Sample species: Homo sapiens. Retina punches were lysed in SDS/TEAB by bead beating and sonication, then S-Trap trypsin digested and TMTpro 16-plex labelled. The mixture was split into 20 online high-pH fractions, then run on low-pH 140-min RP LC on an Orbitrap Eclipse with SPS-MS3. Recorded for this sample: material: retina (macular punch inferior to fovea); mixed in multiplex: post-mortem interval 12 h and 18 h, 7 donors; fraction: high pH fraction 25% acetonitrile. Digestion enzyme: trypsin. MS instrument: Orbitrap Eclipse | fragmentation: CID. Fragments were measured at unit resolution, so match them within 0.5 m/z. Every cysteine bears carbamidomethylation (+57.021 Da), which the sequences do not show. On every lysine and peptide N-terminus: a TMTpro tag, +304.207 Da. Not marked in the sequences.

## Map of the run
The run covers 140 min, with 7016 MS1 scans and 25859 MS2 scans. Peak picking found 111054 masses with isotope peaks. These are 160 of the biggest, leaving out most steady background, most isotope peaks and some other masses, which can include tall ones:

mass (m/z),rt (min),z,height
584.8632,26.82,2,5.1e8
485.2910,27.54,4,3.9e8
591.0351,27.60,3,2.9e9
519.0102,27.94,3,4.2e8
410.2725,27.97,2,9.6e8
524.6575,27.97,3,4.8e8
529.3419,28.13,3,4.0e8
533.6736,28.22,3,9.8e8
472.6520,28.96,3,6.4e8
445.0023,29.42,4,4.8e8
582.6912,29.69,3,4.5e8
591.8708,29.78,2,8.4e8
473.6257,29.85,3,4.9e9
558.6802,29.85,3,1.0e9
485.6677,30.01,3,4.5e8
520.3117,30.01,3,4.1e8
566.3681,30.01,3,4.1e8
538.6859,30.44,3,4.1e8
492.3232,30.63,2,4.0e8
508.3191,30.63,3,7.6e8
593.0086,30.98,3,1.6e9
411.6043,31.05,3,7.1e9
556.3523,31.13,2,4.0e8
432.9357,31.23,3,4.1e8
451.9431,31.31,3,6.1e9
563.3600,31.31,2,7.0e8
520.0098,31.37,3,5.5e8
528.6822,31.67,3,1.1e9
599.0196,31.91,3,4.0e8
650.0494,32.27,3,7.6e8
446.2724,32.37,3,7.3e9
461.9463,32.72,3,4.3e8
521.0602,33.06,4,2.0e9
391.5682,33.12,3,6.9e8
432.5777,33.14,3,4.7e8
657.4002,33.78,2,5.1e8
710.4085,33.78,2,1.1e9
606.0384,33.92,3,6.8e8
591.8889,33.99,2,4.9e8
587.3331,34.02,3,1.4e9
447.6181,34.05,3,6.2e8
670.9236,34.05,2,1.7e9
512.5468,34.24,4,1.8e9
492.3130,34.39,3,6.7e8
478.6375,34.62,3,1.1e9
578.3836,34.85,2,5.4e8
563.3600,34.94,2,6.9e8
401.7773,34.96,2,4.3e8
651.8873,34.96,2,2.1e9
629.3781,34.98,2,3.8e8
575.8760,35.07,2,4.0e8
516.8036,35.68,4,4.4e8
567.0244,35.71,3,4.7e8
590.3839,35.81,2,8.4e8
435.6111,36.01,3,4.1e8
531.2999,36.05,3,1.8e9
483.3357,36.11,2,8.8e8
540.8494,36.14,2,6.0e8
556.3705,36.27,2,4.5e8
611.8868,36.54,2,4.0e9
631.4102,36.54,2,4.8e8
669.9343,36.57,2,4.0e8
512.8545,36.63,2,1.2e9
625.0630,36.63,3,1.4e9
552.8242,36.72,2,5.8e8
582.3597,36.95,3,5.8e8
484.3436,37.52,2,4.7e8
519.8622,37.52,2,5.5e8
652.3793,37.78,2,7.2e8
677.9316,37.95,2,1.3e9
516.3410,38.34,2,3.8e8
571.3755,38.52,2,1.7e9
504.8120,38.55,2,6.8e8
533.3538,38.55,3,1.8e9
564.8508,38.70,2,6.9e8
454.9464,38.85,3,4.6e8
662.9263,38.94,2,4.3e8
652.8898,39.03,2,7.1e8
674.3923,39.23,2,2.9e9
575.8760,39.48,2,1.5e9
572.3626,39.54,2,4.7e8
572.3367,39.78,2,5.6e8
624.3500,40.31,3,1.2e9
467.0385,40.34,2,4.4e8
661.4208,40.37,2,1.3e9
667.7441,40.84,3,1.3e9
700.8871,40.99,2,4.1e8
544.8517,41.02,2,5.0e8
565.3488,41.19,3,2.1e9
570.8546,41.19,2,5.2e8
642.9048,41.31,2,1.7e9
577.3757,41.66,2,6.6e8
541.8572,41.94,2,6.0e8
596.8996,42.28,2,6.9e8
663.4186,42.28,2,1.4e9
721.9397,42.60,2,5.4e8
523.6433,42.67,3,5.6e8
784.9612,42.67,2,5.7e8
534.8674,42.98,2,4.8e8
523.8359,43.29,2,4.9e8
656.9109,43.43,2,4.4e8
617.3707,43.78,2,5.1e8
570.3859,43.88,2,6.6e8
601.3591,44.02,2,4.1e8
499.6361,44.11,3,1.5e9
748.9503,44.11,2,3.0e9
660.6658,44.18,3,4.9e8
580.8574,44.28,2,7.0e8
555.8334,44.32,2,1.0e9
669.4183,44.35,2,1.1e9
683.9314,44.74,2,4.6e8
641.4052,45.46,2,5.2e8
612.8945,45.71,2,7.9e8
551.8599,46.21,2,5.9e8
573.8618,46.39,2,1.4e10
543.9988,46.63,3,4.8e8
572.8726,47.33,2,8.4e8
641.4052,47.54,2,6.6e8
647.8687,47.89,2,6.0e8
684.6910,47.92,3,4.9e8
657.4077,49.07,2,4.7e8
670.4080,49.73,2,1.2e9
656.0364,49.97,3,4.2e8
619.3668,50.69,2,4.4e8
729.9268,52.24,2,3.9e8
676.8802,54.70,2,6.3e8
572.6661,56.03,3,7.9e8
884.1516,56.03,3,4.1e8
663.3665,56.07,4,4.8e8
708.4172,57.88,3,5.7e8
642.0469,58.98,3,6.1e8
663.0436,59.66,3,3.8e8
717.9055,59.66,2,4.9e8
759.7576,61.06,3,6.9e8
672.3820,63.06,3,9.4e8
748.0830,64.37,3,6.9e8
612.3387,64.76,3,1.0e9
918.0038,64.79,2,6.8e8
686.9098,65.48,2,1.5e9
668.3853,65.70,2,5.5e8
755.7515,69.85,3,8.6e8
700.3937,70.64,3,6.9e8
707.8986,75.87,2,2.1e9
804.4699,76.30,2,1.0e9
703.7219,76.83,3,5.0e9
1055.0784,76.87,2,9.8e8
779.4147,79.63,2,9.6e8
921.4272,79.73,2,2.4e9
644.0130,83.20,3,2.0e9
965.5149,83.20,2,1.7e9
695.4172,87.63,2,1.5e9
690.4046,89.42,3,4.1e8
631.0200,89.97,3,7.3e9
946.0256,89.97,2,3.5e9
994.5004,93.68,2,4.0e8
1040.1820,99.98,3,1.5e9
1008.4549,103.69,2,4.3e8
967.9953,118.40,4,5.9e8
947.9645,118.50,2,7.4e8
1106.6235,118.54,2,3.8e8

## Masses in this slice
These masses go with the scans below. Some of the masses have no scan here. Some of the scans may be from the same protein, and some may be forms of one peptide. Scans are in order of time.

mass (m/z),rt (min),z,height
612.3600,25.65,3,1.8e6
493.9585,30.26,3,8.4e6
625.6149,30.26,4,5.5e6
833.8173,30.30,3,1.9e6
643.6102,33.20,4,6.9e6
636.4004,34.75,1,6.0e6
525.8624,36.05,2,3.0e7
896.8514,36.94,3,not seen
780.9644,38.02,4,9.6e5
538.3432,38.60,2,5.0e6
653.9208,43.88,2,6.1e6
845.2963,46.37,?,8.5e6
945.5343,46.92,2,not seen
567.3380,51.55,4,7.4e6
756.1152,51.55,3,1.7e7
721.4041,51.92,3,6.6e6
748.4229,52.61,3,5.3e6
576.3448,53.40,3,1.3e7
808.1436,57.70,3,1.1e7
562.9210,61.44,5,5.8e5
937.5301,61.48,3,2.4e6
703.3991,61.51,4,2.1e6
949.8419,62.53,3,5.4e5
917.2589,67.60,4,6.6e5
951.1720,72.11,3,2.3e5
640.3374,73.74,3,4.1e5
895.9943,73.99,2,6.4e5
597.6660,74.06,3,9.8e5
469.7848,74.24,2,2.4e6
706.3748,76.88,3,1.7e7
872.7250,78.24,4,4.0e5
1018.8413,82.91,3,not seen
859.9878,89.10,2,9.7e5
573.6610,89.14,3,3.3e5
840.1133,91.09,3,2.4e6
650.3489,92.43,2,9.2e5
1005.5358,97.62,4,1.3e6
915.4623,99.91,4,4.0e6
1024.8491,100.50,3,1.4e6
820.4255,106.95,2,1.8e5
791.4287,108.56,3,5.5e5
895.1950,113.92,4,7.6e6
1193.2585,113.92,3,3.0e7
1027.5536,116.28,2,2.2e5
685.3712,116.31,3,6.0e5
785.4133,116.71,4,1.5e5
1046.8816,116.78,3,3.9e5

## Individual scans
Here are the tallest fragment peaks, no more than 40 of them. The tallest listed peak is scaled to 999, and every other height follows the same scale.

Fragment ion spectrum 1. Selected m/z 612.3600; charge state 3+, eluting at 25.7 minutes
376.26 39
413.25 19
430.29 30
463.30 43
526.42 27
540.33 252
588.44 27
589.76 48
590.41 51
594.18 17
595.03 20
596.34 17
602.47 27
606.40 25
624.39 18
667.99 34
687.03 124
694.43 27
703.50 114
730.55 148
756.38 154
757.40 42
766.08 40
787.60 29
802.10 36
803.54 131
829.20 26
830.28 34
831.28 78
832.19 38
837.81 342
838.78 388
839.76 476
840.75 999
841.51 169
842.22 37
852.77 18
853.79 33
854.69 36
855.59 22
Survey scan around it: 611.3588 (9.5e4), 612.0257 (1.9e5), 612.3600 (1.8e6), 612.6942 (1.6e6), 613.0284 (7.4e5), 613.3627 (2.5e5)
Assignment: ASPSKPASAPASR
ID confidence: very strong
From: Microtubule-associated protein 4 (MAP4, P27816)
Peak identities:
540.33 → b5++
756.38 → y8+
730.55 → y12++
687.03 → y11++
703.50 → b9++
463.30 → b2+
757.40 → y8+ M+1
376.26 → b1+
667.99 → b8++
430.29 → y4+
787.60 → b11++
588.44 → y6+

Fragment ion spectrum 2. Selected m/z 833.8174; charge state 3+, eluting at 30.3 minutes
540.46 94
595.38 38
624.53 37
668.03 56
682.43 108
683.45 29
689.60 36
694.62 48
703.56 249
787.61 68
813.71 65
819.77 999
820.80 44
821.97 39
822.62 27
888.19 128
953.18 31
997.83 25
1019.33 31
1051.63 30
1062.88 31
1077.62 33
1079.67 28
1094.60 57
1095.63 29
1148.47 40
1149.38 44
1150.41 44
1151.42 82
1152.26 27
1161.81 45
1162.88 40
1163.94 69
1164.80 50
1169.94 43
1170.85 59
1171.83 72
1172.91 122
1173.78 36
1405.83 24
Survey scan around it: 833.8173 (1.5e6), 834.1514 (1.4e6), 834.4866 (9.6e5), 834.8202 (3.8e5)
Compared with scan 1, the neutral mass is about 664.37 Da heavier. Shared peaks include that scan's b5++, b8++, b9++ and b11++. Moved by the same mass, divided by the ion's charge: that scan's y4+ to 1094.60 (y8+ here), y11++ to 1019.33 (y15++ here).
Assignment: ASPSKPASAPASR(cit)SGSK
ID confidence: strong
From: Microtubule-associated protein 4 (MAP4, P27816)
Peak identities:
703.56 → b9++
682.43 → y4+
540.46 → b5++
787.61 → b11++
1094.60 → y8+
668.03 → b8++
595.38 → y3+
624.53 → b7++
1077.62 → y8-NH3+
1019.33 → y15++
953.18 → b14++
1095.63 → y8+ M+1
683.45 → y4+ M+1
1079.67 → b5+
1405.83 → b9+

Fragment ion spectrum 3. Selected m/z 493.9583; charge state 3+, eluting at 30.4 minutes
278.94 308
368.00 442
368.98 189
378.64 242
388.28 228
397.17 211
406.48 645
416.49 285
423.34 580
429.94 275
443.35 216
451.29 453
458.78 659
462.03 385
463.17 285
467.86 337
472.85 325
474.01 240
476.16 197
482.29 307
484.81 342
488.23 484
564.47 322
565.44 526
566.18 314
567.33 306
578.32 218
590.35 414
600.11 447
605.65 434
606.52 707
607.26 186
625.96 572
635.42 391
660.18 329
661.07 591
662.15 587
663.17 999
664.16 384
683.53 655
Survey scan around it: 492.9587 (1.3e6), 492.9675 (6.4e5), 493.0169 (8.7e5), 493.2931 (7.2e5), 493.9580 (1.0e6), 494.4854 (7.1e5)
Assignment: QMSGAHIK
ID confidence: strong
From: Poly(rC)-binding protein 4 (PCBP4, P57723)
Peak identities:
458.78 → y6++ or b6++
488.23 → p-H2O+++
451.29 → y1+
564.47 → y2+

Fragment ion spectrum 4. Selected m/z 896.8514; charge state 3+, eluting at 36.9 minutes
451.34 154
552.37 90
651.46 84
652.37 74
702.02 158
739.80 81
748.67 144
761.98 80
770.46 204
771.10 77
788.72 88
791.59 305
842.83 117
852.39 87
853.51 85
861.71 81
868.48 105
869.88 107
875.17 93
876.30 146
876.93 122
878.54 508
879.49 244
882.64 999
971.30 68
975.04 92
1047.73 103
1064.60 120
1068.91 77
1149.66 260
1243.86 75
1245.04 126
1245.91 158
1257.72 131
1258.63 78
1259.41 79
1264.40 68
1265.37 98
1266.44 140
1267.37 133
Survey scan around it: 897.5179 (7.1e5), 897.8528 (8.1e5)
Assignment: TEAAATTR(cit)KPESNAVTK
ID confidence: very weak
From: Microtubule-associated protein 4 (MAP4, P27816), if the peptide is right
Peak identities:
791.59 → y9++
1149.66 → y8+
770.46 → b9++
451.34 → y1+
869.88 → y10++
975.04 → b13-H2O++
552.37 → y2+
651.46 → y3+
971.30 → y12++

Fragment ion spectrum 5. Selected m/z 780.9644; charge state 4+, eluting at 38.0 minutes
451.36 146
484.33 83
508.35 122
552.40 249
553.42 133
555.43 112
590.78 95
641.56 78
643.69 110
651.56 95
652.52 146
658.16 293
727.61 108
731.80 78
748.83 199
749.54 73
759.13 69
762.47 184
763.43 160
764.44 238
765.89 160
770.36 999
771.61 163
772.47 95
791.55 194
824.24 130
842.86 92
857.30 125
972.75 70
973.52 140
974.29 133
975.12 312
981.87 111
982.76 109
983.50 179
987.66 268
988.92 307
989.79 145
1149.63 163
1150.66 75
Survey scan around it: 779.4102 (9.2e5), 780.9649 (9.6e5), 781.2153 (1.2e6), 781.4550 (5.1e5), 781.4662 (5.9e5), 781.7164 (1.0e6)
Assignment: KTEAAATTRKPESN(deam)AVTK
ID confidence: weak
Could also be: KTEAAATTR(cit)KPESNAVTK (weak)
The peaks do not settle the modification site.
From: Microtubule-associated protein 4 (MAP4, P27816)
Peak identities, taking the likeliest candidate:
770.36 → b9++
552.40 → y2+
451.36 → y1+
857.30 → b16+++
555.43 → b5++
590.78 → b6++
651.56 → y3+
484.33 → b3++
641.56 → b7++

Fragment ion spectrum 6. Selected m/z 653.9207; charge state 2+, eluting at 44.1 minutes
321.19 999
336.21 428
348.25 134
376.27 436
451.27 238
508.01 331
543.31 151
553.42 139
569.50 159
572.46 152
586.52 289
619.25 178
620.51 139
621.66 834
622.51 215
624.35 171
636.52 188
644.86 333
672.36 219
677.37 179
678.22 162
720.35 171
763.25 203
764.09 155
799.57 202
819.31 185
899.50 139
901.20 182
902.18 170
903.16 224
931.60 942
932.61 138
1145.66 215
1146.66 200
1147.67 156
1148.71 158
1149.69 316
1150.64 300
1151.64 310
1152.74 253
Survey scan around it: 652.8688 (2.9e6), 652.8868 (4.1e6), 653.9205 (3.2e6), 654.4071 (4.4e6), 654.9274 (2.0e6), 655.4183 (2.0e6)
Assignment: APVGGLGK
ID confidence: very strong
From: Ubiquitin-protein ligase E3A (UBE3A, Q05086)
Peak identities:
931.60 → y7+
621.66 → y3+
376.27 → b1+
644.86 → p-H2O++
451.27 → y1+
622.51 → y3+ M+1
799.57 → b6+
572.46 → b3+
932.61 → y7+ M+1
348.25 → a1+

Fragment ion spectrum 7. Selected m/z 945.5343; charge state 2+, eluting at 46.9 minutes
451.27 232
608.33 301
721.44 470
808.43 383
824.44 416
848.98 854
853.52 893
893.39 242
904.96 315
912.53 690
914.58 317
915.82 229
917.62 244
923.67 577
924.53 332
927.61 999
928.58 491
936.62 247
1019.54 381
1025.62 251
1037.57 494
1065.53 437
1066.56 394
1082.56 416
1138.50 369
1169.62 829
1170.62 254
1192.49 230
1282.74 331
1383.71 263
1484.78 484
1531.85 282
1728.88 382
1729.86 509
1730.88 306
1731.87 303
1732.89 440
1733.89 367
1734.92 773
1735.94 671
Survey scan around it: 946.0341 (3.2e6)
Assignment: TTTLSGTAPAAGVVPSR
ID confidence: very strong
From: Microtubule-associated protein 4 (MAP4, P27816)
Peak identities:
853.52 → y9+
1169.62 → y13+
1037.57 → b8+
1484.78 → y16+
721.44 → b4+
1082.56 → y12+
808.43 → b5+
1019.54 → b8-H2O+
924.53 → y10+
1282.74 → y14+
608.33 → b3+
1531.85 → b14+
1383.71 → y15+
1170.62 → y13+ M+1
1025.62 → y11+
936.62 → p-H2O++

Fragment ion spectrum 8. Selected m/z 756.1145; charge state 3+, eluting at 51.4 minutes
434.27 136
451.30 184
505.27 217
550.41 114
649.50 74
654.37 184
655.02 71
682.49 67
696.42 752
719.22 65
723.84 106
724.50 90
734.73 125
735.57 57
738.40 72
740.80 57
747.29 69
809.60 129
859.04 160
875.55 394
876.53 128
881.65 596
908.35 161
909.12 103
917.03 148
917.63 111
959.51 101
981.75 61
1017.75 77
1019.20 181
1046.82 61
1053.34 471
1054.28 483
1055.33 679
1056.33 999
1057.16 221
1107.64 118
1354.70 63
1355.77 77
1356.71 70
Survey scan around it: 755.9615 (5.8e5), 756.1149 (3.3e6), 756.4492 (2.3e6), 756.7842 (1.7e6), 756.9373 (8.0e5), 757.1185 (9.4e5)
Assignment: EAPPMEKPEVVK
ID confidence: very strong
From: Small ribosomal subunit protein uS19 (RPS15, P62841)
Peak identities:
696.42 → b7++
881.65 → y10++
875.55 → y5+
505.27 → b2+
654.37 → y6++
451.30 → y1+
859.04 → b10++
917.03 → y11++
434.27 → b1+
809.60 → b9++
876.53 → y5+ M+1
550.41 → y2+
959.51 → b6+
649.50 → y3+
719.22 → y7++

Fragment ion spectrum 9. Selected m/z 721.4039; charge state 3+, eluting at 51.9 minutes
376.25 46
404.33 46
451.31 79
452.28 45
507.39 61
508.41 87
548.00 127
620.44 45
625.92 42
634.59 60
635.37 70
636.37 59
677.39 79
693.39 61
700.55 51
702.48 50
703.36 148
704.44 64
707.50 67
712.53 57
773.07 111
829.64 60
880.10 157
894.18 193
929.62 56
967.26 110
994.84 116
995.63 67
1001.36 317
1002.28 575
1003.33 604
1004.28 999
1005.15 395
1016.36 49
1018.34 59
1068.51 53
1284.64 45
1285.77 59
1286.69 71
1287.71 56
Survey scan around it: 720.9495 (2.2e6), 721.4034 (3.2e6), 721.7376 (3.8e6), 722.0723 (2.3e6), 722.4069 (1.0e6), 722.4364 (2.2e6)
Assignment: VKEESSYILESNR
ID confidence: strong
From: Protein RUFY3 (RUFY3, Q7L099)
Peak identities:
894.18 → b10++
880.10 → y12++
548.00 → b4++
994.84 → b12++
773.07 → b8++
707.50 → b7-H2O++
829.64 → b9++
1068.51 → y9+
404.33 → b1+
625.92 → b6-H2O++

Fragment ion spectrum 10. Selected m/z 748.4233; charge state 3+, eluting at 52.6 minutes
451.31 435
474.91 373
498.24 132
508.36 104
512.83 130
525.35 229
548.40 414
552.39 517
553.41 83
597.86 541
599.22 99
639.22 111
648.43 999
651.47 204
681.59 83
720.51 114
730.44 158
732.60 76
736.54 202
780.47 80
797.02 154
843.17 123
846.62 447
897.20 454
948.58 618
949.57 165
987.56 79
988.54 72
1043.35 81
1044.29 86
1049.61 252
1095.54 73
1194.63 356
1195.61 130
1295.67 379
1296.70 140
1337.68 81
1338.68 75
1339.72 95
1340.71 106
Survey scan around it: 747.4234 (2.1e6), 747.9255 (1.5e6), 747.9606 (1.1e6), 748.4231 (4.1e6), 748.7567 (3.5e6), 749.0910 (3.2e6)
Assignment: SVQGQYGAVTPAEVTK
ID confidence: very strong
From: Poly(rC)-binding protein 4 (PCBP4, P57723)
Peak identities:
648.43 → b10++
948.58 → y6+
597.86 → b9++
552.39 → y2+
897.20 → b15++
846.62 → b14++
451.31 → y1+
548.40 → b8++
1295.67 → b10+
474.91 → y6++
1194.63 → b9+
1049.61 → y7+
525.35 → y7++
651.47 → y3+
949.57 → y6+ M+1
797.02 → b13++
1296.70 → b10+ M+1
512.83 → b7++
1195.61 → b9+ M+1
720.51 → y11++
639.22 → y10++ or b10-H2O++
553.41 → y2+ M+1
780.47 → y4+
732.60 → b12++
1095.54 → b8+

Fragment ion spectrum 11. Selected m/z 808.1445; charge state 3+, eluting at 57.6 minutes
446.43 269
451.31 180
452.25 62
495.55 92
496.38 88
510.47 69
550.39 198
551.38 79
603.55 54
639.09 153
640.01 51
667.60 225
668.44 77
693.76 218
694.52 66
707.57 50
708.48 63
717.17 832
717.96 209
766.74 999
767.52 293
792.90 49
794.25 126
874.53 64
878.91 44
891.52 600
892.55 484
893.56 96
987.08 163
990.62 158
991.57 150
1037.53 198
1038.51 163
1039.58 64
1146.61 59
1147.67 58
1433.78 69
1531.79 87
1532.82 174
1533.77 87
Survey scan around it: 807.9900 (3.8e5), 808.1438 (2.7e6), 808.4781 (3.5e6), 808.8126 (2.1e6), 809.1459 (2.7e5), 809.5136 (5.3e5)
Assignment: TTTLSGTAPAAGVVPSR(cit)VK
ID confidence: weak
From: Microtubule-associated protein 4 (MAP4, P27816), if the peptide is right
Peak identities:
766.74 → b14++
717.17 → b13++
891.52 → y5+
446.43 → y5++
667.60 → b12++
693.76 → y11++
1037.53 → b8+
550.39 → y2+
451.31 → y1+
1038.51 → b8+ M+1
990.62 → y6+
639.09 → b11++
1531.79 → b14+
551.38 → y2+ M+1
874.53 → y5-NH3+
452.25 → y1+ M+1
1146.61 → y8+
603.55 → b10++
707.57 → y3+

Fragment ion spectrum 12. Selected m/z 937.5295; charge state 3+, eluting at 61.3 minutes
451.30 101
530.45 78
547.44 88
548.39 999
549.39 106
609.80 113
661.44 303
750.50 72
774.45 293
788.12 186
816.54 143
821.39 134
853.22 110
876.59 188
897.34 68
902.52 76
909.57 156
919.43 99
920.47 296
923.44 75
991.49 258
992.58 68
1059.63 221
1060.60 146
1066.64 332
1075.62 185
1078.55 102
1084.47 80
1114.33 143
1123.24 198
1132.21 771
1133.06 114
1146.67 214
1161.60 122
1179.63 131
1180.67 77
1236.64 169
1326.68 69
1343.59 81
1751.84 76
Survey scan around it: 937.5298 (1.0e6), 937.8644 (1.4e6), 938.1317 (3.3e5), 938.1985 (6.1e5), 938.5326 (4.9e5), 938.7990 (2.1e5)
Assignment: TTTAAAVASTGPSSR(cit)SPSTLLPK
ID confidence: strong
From: Microtubule-associated protein 4 (MAP4, P27816)
Peak identities:
548.39 → y2+
1132.21 → b21++
1066.64 → y19++
661.44 → y3+
920.47 → b7+
774.45 → y4+
991.49 → b8+
1059.63 → y7+
1146.67 → y8+
1123.24 → b21-H2O++
876.59 → b16++
788.12 → y12++
1075.62 → b20++
1236.64 → b11+
816.54 → y13++
821.39 → b6+
1179.63 → b10+
1161.60 → b10-H2O+
609.80 → b11-H2O++
549.39 → y2+ M+1
1078.55 → b9+
451.30 → y1+
1751.84 → b16+
902.52 → b7-H2O+
750.50 → b5+
992.58 → b8+ M+1

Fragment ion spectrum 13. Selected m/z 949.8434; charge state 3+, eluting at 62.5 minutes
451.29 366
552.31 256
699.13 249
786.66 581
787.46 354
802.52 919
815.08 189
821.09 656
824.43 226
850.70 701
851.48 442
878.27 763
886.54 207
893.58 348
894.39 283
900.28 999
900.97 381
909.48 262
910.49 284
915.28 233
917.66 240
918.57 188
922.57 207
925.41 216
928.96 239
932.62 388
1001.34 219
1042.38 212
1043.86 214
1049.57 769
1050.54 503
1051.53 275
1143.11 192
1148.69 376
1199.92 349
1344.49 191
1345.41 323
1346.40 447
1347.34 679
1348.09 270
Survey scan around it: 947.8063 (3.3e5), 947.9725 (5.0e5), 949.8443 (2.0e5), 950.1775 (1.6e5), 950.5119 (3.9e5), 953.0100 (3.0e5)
Relative to scan 10, the neutral mass is about 604.26 Da heavier. The peaks in common include scan 10's y1+, y2+ and y7+. Shifted by that mass, divided by the ion's charge: that scan's b7++ to 815.08 (b13++ here), b8++ to 850.70 (b14++ here), b9++ to 900.28 (b15++ here).
Assignment: SANQGFSVQGQYGAVTPAEVTK
ID confidence: strong
From: Poly(rC)-binding protein 4 (PCBP4, P57723)
Peak identities:
900.28 → b15++
1049.57 → y7+
850.70 → b14++
786.66 → b12++
1050.54 → y7+ M+1
851.48 → y5+
1148.69 → y8+
451.29 → y1+
909.48 → b6+
552.31 → y2+
917.66 → y15-H2O++
1043.86 → y17++
815.08 → b13++

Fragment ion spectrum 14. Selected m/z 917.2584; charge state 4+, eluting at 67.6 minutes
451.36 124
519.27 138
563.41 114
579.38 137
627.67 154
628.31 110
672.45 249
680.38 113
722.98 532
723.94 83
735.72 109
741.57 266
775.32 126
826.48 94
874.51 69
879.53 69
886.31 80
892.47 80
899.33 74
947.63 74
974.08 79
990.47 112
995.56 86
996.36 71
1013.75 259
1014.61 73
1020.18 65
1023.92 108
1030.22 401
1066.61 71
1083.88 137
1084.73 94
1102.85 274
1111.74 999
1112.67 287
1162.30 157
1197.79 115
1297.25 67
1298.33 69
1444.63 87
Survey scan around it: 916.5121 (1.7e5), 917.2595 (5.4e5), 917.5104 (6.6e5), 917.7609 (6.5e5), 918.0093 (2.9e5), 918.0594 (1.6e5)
Assignment: DVPPLSETEATPVPIKDM(ox)EIAQTQK
ID confidence: strong
From: Microtubule-associated protein 4 (MAP4, P27816)
Peak identities:
1111.74 → y14++
722.98 → b11++
1102.85 → y14-H2O++
741.57 → y14+++
1013.75 → y12++
672.45 → b10++
1162.30 → y15++
519.27 → b2+
579.38 → y2+
775.32 → y15+++
451.36 → y1+
1197.79 → y16++
680.38 → y3+
826.48 → b5+
1444.63 → b11+
947.63 → y20+++
879.53 → y5+

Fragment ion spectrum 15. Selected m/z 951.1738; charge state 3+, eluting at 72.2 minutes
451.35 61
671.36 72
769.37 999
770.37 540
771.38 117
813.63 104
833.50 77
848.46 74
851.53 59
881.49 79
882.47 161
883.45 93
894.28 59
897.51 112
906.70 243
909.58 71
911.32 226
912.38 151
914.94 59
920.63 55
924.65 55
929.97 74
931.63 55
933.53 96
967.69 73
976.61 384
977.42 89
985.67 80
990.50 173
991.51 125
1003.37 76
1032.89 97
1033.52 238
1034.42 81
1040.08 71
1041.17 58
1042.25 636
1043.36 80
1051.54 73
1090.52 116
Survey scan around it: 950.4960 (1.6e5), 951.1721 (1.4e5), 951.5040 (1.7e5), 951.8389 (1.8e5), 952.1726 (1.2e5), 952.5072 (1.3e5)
Assignment: GSTGLGAGGAGPGGPAGVDASALPPPVGFR
ID confidence: weak
From: Zinc finger and BTB domain-containing protein 4 (ZBTB4, Q9P1Z0), if the peptide is right
Peak identities:
769.37 → y7+
1042.25 → b23++
770.37 → y7+ M+1
976.61 → b22-H2O++
906.70 → b20++
1033.52 → b10+
882.47 → y8+
1090.52 → b11+ or b24++
897.51 → b20-H2O++
813.63 → b18++
883.45 → y8+ M+1
1034.42 → b10+ M+1
985.67 → b22++
881.49 → y19++
848.46 → b7+

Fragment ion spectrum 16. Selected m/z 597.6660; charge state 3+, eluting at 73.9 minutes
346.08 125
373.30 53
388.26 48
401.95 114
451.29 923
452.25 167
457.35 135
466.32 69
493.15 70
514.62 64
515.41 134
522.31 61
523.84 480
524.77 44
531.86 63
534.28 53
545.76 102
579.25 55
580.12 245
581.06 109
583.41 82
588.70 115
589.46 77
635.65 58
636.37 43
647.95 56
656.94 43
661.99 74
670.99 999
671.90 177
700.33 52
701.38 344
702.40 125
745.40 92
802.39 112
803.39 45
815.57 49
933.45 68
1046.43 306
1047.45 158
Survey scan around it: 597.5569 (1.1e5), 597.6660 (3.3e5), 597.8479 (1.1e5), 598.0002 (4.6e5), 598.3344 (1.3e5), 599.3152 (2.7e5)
Assignment: EGPITEDFFK
ID confidence: very strong
From: Conserved oligomeric Golgi complex subunit 6 (COG6, Q9Y2V7)
Peak identities:
670.99 → b9++
451.29 → y1+
523.84 → b7++
701.38 → b4+
1046.43 → b7+
452.25 → y1+ M+1
1047.45 → b7+ M+1
457.35 → b6-H2O++
702.40 → b4+ M+1
401.95 → b5++
802.39 → b5+
545.76 → y6++
745.40 → y3+
661.99 → b9-H2O++
466.32 → b6++
373.30 → y3++
803.39 → b5+ M+1

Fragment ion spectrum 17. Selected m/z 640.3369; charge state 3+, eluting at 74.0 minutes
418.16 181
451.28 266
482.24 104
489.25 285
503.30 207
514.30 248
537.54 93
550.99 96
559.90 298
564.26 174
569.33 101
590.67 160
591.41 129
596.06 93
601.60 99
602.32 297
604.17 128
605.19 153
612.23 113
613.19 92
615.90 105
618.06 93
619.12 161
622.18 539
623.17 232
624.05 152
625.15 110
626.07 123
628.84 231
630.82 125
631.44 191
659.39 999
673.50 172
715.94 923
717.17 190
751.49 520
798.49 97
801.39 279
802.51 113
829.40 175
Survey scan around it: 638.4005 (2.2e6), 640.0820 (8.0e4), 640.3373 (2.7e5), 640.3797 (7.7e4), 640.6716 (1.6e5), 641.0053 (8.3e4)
Assignment: DSPIQCIQAIAENR
ID confidence: strong
From: Lactotransferrin (LTF, P02788)
Peak identities:
659.39 → b9++
715.94 → b10++
751.49 → b11++
559.90 → b7++
602.32 → y5+
489.25 → y4+
801.39 → y7+
418.16 → y3+
802.51 → y7+ M+1

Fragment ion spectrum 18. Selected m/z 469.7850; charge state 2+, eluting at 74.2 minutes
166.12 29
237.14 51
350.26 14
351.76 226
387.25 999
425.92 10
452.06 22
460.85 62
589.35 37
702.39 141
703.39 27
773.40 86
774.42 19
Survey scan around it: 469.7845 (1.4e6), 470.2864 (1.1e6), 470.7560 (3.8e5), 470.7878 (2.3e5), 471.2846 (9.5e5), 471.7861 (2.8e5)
Assignment: GVGALAF
ID confidence: very strong
From: Echinoderm microtubule-associated protein-like 3 (EML3, Q32P44)
Peak identities:
702.39 → b5+
773.40 → b6+
460.85 → p-H2O++
237.14 → y2+
589.35 → b4+
166.12 → y1+
703.39 → b5+ M+1
774.42 → b6+ M+1
350.26 → y3+

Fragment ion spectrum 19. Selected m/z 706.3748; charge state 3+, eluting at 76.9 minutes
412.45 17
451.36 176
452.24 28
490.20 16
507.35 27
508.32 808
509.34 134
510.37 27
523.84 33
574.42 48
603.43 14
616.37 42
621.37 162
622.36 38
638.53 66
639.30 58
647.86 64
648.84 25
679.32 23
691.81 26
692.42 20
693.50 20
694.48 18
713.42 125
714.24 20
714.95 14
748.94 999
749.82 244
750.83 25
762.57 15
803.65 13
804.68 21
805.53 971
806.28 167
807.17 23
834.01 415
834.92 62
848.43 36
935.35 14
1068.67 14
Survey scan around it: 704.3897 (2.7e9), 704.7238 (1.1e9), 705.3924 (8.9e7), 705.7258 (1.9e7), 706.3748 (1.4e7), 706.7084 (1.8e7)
Assignment: DMSPLSETEMALGK
ID confidence: very strong
From: Microtubule-associated protein 4 (MAP4, P27816)
Peak identities:
748.94 → b11++
805.53 → b12++
508.32 → y2+
834.01 → b13++
451.36 → y1+
621.37 → y3+
509.34 → y2+ M+1
713.42 → b10++
647.86 → b9++
574.42 → b8-H2O++
622.36 → y3+ M+1
848.43 → b5+
523.84 → b7-H2O++
452.24 → y1+ M+1
691.81 → y10++
692.42 → y4+

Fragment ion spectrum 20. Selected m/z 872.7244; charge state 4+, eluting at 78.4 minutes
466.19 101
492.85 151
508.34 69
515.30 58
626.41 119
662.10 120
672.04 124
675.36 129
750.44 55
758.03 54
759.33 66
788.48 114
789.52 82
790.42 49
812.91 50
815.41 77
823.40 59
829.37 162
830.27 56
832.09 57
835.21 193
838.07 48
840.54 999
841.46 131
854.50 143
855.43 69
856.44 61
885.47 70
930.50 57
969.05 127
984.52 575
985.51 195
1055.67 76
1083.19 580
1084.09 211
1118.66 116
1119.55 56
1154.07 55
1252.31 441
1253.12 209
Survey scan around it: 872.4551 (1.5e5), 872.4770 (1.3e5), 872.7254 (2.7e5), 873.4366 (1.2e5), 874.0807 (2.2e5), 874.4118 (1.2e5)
Assignment: LQEPLVPVAAPMPQSGPQPNLETPPQPPPR at M+1
ID confidence: strong
From: Synaptojanin-1 (SYNJ1, O43426)
Peak identities:
1083.19 → y20++
984.52 → b6+
1252.31 → y24++
985.51 → b6+ M+1
492.85 → b6++
675.36 → b3+
969.05 → y18++
672.04 → y12++
662.10 → b10++
626.41 → b9++
1118.66 → y21++
788.48 → y7+
466.19 → y4+
885.47 → b5+
1154.07 → y22++
812.91 → y15++

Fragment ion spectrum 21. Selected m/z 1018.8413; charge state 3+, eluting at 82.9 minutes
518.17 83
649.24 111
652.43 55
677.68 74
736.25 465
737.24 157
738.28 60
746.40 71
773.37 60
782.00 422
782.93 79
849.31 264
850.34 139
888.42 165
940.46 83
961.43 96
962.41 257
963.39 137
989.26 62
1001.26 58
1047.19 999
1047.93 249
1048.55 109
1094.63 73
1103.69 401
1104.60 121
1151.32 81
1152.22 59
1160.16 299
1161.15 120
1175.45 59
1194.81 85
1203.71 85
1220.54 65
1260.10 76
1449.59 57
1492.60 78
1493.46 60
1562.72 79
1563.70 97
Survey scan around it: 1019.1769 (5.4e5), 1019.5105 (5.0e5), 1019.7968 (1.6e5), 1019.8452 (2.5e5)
Assignment: QAELSQMQTQISETNVILSMDNNR
ID confidence: strong
From: Keratin, type II cytoskeletal 1 (KRT1, P04264) (or a close relative), a common contaminant
Peak identities:
1047.19 → b16++
736.25 → y6+
782.00 → b11++
1103.69 → b17++
1160.16 → b18++
849.31 → y7+
962.41 → y8+
1047.93 → y18++
737.24 → y6+ M+1
850.34 → y7+ M+1
963.39 → y8+ M+1
649.24 → y5+
961.43 → b6+
1194.81 → b19-H2O++
1203.71 → b19++
518.17 → y4+
940.46 → b14++
1151.32 → b18-H2O++
1562.72 → b11+
1492.60 → y13+
1260.10 → b20-H2O++
1094.63 → b17-H2O++
746.40 → b4+
1220.54 → b8+
1493.46 → y13+ M+1
1175.45 → y10+
1449.59 → b10+

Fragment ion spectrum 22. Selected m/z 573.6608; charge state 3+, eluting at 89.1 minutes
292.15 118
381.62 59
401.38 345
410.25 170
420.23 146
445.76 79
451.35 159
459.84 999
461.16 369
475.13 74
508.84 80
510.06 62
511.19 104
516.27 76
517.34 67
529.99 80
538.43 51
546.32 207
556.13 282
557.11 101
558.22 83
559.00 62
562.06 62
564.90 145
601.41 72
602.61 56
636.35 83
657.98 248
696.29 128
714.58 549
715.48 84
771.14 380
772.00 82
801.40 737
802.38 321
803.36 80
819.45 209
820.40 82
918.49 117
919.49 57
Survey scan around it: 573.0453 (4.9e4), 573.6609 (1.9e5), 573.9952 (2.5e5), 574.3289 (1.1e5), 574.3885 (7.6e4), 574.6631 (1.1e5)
Assignment: AVTVSGVPDAIILC
ID confidence: strong
From: Poly(rC)-binding protein 4 (PCBP4, P57723)
Peak identities:
459.84 → b7++
801.40 → y7+
714.58 → b12++
771.14 → b13++
802.38 → y7+ M+1
657.98 → b11++
819.45 → b6+
292.15 → y2+
918.49 → b7+
820.40 → b6+ M+1
475.13 → b2+
601.41 → b10++
919.49 → b7+ M+1

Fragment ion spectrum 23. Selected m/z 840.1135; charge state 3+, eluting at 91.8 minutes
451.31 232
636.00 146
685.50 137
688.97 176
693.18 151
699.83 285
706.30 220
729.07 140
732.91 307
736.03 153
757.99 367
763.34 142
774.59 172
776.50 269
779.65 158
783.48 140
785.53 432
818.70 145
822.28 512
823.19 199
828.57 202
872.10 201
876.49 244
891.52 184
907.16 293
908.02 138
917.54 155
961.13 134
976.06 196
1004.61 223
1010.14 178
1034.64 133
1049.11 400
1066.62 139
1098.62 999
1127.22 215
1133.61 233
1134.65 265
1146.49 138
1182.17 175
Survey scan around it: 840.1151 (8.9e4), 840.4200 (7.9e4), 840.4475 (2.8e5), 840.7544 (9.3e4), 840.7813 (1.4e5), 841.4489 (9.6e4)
Assignment: AQSDGIWGEHEIDYILLVR
ID confidence: very strong
From: Isopentenyl-diphosphate Delta-isomerase 1 (IDI1, Q13907)
Peak identities:
822.28 → y13++
757.99 → b11++
907.16 → y15++
776.50 → y6+
876.49 → b6+
1133.61 → y9+
1004.61 → y8+
706.30 → b4+
872.10 → b13++
891.52 → y7+
1010.14 → b15++
636.00 → y10++
763.34 → b5+
729.07 → y12++
1066.62 → b16++

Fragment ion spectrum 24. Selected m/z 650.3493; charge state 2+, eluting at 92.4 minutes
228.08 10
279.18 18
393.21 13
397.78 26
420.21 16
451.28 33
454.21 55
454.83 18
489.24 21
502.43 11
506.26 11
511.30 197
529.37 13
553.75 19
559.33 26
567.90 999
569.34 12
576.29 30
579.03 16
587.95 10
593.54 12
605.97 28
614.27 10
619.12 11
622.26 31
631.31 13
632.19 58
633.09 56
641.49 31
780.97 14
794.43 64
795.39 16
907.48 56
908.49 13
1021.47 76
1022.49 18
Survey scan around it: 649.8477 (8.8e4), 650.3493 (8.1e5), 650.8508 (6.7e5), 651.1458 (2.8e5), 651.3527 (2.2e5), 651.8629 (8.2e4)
Assignment: DPNYLNLF
ID confidence: strong
From: Ubiquitin-protein ligase E3A (UBE3A, Q05086)
Peak identities:
511.30 → b6++
1021.47 → b6+
794.43 → b4+
907.48 → b5+
641.49 → p-H2O++
1022.49 → b6+ M+1
279.18 → y2+
795.39 → b4+ M+1
393.21 → y3+
908.49 → b5+ M+1

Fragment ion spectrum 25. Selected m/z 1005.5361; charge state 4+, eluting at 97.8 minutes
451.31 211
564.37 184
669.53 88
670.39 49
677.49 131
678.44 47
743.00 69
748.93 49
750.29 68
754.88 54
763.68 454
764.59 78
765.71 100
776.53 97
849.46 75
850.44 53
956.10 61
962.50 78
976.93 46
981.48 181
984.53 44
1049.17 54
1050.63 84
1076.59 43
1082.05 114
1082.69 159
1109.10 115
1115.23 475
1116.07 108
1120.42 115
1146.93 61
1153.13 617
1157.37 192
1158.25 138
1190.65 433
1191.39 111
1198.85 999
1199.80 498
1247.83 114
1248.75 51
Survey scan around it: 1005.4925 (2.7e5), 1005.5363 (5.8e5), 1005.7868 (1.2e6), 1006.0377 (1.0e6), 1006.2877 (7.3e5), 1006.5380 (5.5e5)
Assignment: DMS(ph)PLSETEMALGKDVTPPPETEVVLIK
ID confidence: very weak
Could also be: DMSPLSETEMALGKDVT(ph)PPPETEVVLIK (very weak); DMSPLS(ph)ETEMALGKDVTPPPETEVVLIK (very weak)
The peaks do not settle the modification site.
From: Microtubule-associated protein 4 (MAP4, P27816), if the peptide is right
Peak identities, taking the likeliest candidate:
1198.85 → b17-H3PO4++
763.68 → y11++
451.31 → y1+
564.37 → y2+
981.48 → p-H3PO4++++
677.49 → y3+
1247.83 → b17++
776.53 → y4+
678.44 → y3+ M+1

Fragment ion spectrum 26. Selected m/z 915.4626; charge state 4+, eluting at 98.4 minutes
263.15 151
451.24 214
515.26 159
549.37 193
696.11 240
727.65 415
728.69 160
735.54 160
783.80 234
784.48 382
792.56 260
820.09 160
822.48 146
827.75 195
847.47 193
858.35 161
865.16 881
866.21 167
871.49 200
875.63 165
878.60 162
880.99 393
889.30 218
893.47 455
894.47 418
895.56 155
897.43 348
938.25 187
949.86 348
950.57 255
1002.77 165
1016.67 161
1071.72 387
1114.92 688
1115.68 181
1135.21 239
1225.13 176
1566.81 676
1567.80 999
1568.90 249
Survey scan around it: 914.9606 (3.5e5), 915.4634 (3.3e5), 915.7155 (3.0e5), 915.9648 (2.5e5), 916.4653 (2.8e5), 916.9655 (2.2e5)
Assignment: LAQDDLHIMDSLELPTGDPQYLTELAHYR
ID confidence: strong
From: Large ribosomal subunit protein uL4m (MRPL4, Q9BYD3)
Peak identities:
893.47 → b13++
880.99 → y15++
949.86 → b14++
696.11 → y11++
1135.21 → b18++
889.30 → y7+
871.49 → y7-H2O+
847.47 → b5+
549.37 → b7++ or y14-H2O+++
1225.13 → y21++

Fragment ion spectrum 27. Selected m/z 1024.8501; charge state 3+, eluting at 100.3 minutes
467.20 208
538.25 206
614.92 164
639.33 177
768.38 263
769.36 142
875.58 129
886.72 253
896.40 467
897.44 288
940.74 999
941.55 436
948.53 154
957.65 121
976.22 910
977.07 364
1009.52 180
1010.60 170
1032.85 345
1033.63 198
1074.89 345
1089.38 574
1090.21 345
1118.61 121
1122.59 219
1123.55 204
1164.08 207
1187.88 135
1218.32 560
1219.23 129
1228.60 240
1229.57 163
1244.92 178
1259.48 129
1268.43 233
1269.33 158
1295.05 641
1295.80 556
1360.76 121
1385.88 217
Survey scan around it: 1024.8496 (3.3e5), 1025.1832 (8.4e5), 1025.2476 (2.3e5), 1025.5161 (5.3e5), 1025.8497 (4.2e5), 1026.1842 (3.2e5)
Assignment: TNQQTAGLEIMEQMALLQETAYER
ID confidence: strong
From: Conserved oligomeric Golgi complex subunit 6 (COG6, Q9Y2V7)
Peak identities:
940.74 → b14++
976.22 → b15++
1089.38 → b17++
896.40 → y7+
1032.85 → b16++
897.44 → y7+ M+1
768.38 → y6+
1122.59 → y9+
467.20 → y3+
538.25 → y4+
1009.52 → y8+
639.33 → y5+
948.53 → b6+
769.36 → y6+ M+1
1360.76 → b10+
1118.61 → b8+

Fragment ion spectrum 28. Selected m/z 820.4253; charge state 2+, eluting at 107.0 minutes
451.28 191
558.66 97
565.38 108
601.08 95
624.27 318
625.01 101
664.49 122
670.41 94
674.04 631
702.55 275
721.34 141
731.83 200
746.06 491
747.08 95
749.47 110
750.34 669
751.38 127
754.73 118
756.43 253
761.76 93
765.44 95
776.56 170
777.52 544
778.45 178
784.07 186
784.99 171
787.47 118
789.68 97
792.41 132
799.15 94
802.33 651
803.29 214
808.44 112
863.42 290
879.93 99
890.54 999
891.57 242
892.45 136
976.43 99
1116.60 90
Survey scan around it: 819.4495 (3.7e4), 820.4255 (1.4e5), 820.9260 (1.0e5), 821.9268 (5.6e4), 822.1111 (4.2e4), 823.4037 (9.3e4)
Assignment: DMIILPEMVGSM
ID confidence: strong
From: Small ribosomal subunit protein uS19 (RPS15, P62841)
Peak identities:
890.54 → b5+
750.34 → y7+
777.52 → b4+
863.42 → y8+
891.57 → b5+ M+1
778.45 → b4+ M+1
751.38 → y7+ M+1
664.49 → b3+
749.47 → a4+
976.43 → y9+
1116.60 → b7+

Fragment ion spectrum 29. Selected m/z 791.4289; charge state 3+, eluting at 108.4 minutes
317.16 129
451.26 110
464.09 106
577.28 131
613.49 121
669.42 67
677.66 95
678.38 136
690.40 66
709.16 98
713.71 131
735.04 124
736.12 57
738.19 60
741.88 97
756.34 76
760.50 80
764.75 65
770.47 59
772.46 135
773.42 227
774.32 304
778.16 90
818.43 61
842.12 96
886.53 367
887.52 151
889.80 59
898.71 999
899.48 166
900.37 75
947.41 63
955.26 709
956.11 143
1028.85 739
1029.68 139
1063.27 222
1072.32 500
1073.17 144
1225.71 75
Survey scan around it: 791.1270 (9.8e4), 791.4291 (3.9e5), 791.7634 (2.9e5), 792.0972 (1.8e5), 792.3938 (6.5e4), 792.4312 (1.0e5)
Assignment: LQLLNPEIEAEQILM(ox)SPN
ID confidence: strong
From: Nuclear pore membrane glycoprotein 210 (NUP210, Q8TEM1)
Peak identities:
898.71 → b13++
1028.85 → b15++
955.26 → b14++
1072.32 → b16++
886.53 → b5+
1063.27 → b16-H2O++
887.52 → b5+ M+1
678.38 → b9++
772.46 → b4+
713.71 → b10++
577.28 → y5+
317.16 → y3+
613.49 → b8++
464.09 → y4+
842.12 → b12++
778.16 → b11++
1225.71 → b8+
690.40 → y6+
947.41 → y8+
818.43 → y7+

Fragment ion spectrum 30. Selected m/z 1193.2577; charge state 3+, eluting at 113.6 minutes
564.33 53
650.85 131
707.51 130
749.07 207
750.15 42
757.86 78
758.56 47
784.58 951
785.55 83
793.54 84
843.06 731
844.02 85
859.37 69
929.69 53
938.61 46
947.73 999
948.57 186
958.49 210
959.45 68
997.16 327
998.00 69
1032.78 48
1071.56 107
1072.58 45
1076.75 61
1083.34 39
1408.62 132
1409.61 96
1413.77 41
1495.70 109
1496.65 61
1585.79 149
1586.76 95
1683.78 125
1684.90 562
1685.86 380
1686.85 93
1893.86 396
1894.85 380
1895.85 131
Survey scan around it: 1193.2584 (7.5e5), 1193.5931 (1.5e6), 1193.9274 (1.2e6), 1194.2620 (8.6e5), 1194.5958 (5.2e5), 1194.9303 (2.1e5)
Assignment: EFDYVINDLTAVPISTSPEEDSTWEFLR
ID confidence: strong
From: Spermine synthase (SMS, P52788)
Peak identities:
947.73 → y16++
1684.90 → b12+
1893.86 → y16+
1685.86 → b12+ M+1
1894.85 → y16+ M+1
997.16 → y17++
958.49 → b5+
1585.79 → b11+
1408.62 → y11+
650.85 → b8++
707.51 → b9++
1683.78 → y14+
1495.70 → y12+
1071.56 → b6+
1409.61 → y11+ M+1
1586.76 → b11+ M+1
793.54 → b11++
757.86 → b10++
859.37 → b4+
959.45 → b5+ M+1
1076.75 → b17-H2O++
564.33 → y4+
1032.78 → y18++
1072.58 → b6+ M+1
1413.77 → b9+
1083.34 → y19++

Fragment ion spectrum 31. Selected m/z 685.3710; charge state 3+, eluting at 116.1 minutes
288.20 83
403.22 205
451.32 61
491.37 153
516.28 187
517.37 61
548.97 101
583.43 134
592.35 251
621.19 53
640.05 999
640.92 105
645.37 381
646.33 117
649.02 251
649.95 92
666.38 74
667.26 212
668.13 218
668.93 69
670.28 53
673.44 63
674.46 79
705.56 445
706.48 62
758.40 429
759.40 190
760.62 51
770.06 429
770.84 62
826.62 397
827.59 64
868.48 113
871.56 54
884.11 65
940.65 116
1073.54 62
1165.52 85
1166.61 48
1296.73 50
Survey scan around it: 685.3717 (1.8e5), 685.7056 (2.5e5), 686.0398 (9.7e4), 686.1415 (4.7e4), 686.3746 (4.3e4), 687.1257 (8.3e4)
Assignment: DVFSDLDSLIELDLR
ID confidence: very strong
From: Leucine-rich repeat LGI family member 2 (LGI2, Q8N0V4)
Peak identities:
640.05 → b9-H2O++
705.56 → b10++
770.06 → b11++
758.40 → y6+
826.62 → b12++
645.37 → y5+
592.35 → b8++
649.02 → b9++
403.22 → y3+
759.40 → y6+ M+1
516.28 → y4+
491.37 → a2+ or b6++
583.43 → b8-H2O++
646.33 → y5+ M+1
940.65 → b14++
868.48 → b5+
548.97 → b7++
1165.52 → b8-H2O+
288.20 → y2+
666.38 → b3+
884.11 → b13++
1073.54 → y9+
517.37 → y4+ M+1
871.56 → y7+
1296.73 → b9+
1166.61 → b8-H2O+ M+1

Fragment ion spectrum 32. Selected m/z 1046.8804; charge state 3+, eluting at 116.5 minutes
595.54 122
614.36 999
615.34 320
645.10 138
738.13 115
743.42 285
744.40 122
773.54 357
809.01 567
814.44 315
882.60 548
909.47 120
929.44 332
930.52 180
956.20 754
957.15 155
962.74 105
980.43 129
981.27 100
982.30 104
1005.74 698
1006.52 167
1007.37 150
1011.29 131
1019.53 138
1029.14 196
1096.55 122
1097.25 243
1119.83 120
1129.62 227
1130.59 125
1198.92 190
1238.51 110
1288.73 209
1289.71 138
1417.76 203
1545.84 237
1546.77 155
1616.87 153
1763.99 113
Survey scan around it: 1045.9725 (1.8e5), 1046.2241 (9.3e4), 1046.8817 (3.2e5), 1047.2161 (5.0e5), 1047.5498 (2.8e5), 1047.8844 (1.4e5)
Assignment: TQAAEALEAVEGAAFFVSLDAEPAGLTR
ID confidence: strong
From: Palmitoyl thioesterase CPT1C (CPT1C, Q8TCG5)
Peak identities:
614.36 → y6+
956.20 → b16++
1005.74 → b17++
809.01 → b14++
882.60 → b15++
773.54 → b13++
929.44 → y9+
615.34 → y6+ M+1
814.44 → y8+
743.42 → y7+
1545.84 → b13+
1129.62 → y11+
1288.73 → b10+
1417.76 → b11+
1198.92 → b21++
930.52 → y9+ M+1
1546.77 → b13+ M+1
1616.87 → b14+
1289.71 → b10+ M+1
645.10 → b10++
1011.29 → y20++
1130.59 → y11+ M+1
744.40 → y7+ M+1
595.54 → b9++
1096.55 → b19-H2O++
738.13 → b12++
1763.99 → b15+

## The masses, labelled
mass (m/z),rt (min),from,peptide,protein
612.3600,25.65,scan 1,ASPSKPASAPASR,MAP4
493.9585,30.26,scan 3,QMSGAHIK,PCBP4
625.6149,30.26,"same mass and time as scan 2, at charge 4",ASPSKPASAPASR(cit)SGSK,MAP4
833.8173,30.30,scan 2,ASPSKPASAPASR(cit)SGSK,MAP4
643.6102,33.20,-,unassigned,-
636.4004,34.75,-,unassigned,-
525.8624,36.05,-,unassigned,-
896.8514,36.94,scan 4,TEAAATTR(cit)KPESNAVTK (only a guess),"MAP4, if the peptide is right"
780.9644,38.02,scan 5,KTEAAATTRKPESN(deam)AVTK (site uncertain),MAP4
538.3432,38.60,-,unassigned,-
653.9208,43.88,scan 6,APVGGLGK,UBE3A
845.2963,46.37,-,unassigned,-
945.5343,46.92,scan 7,TTTLSGTAPAAGVVPSR,MAP4
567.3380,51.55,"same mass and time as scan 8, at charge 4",EAPPMEKPEVVK,RPS15
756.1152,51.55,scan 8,EAPPMEKPEVVK,RPS15
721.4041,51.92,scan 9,VKEESSYILESNR,RUFY3
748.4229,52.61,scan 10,SVQGQYGAVTPAEVTK,PCBP4
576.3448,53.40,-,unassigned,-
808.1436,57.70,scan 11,TTTLSGTAPAAGVVPSR(cit)VK (only a guess),"MAP4, if the peptide is right"
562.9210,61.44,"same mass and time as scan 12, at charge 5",TTTAAAVASTGPSSR(cit)SPSTLLPK,MAP4
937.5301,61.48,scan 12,TTTAAAVASTGPSSR(cit)SPSTLLPK,MAP4
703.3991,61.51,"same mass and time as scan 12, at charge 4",TTTAAAVASTGPSSR(cit)SPSTLLPK,MAP4
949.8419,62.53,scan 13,SANQGFSVQGQYGAVTPAEVTK,PCBP4
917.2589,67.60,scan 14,DVPPLSETEATPVPIKDM(ox)EIAQTQK,MAP4
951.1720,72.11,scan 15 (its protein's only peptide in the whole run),GSTGLGAGGAGPGGPAGVDASALPPPVGFR (uncertain),"ZBTB4, if the peptide is right (rests on one peptide)"
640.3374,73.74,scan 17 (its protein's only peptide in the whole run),DSPIQCIQAIAENR,LTF (rests on one peptide)
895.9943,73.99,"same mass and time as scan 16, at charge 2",EGPITEDFFK,COG6
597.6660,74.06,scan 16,EGPITEDFFK,COG6
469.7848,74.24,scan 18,GVGALAF,EML3
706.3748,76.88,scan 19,DMSPLSETEMALGK,MAP4
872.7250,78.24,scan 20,LQEPLVPVAAPMPQSGPQPNLETPPQPPPR at M+1,SYNJ1
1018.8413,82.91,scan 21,QAELSQMQTQISETNVILSMDNNR,"KRT1 (or a close relative), a contaminant"
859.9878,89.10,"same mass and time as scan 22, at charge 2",AVTVSGVPDAIILC,PCBP4
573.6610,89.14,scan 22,AVTVSGVPDAIILC,PCBP4
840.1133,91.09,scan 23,AQSDGIWGEHEIDYILLVR,IDI1
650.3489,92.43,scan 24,DPNYLNLF,UBE3A
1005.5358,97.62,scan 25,DMS(ph)PLSETEMALGKDVTPPPETEVVLIK (only a guess),"MAP4, if the peptide is right"
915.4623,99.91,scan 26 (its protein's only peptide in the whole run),LAQDDLHIMDSLELPTGDPQYLTELAHYR,MRPL4 (rests on one peptide)
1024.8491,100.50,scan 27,TNQQTAGLEIMEQMALLQETAYER,COG6
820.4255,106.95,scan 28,DMIILPEMVGSM,RPS15
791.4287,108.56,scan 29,LQLLNPEIEAEQILM(ox)SPN,NUP210
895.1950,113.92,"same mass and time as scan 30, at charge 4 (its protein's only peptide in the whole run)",EFDYVINDLTAVPISTSPEEDSTWEFLR,SMS (rests on one peptide)
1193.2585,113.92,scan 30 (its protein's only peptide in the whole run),EFDYVINDLTAVPISTSPEEDSTWEFLR,SMS (rests on one peptide)
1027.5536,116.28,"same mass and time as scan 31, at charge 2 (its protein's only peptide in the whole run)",DVFSDLDSLIELDLR,LGI2 (rests on one peptide)
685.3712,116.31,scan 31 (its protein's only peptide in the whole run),DVFSDLDSLIELDLR,LGI2 (rests on one peptide)
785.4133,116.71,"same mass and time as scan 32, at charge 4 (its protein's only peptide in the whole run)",TQAAEALEAVEGAAFFVSLDAEPAGLTR,CPT1C (rests on one peptide)
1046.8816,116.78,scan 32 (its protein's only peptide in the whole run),TQAAEALEAVEGAAFFVSLDAEPAGLTR,CPT1C (rests on one peptide)

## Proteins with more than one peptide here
- Scans 1, 2, 5, 7, 12, 14 and 19: 7 peptides of Microtubule-associated protein 4 (MAP4, P27816). These scans cover residues 505-518, 575-599, 786-802, 810-832, 872-888 and 959-976 of its 1152 residues. Scans 4, 11 and 25 may belong here too.
- Scans 3, 10, 13 and 22: 4 peptides of Poly(rC)-binding protein 4 (PCBP4, P57723). These scans cover residues 149-162, 194-215 and 269-276 of its 403 residues.
- Scans 6 and 24: 2 peptides of Ubiquitin-protein ligase E3A (UBE3A, Q05086). These scans cover residues 280-287 and 815-822 of its 875 residues.
- Scans 8 and 28: 2 peptides of Small ribosomal subunit protein uS19 (RPS15, P62841). These scans cover residues 66-77 and 82-93 of its 145 residues.
- Scans 16 and 27: 2 peptides of Conserved oligomeric Golgi complex subunit 6 (COG6, Q9Y2V7). These scans cover residues 175-184 and 202-225 of its 657 residues.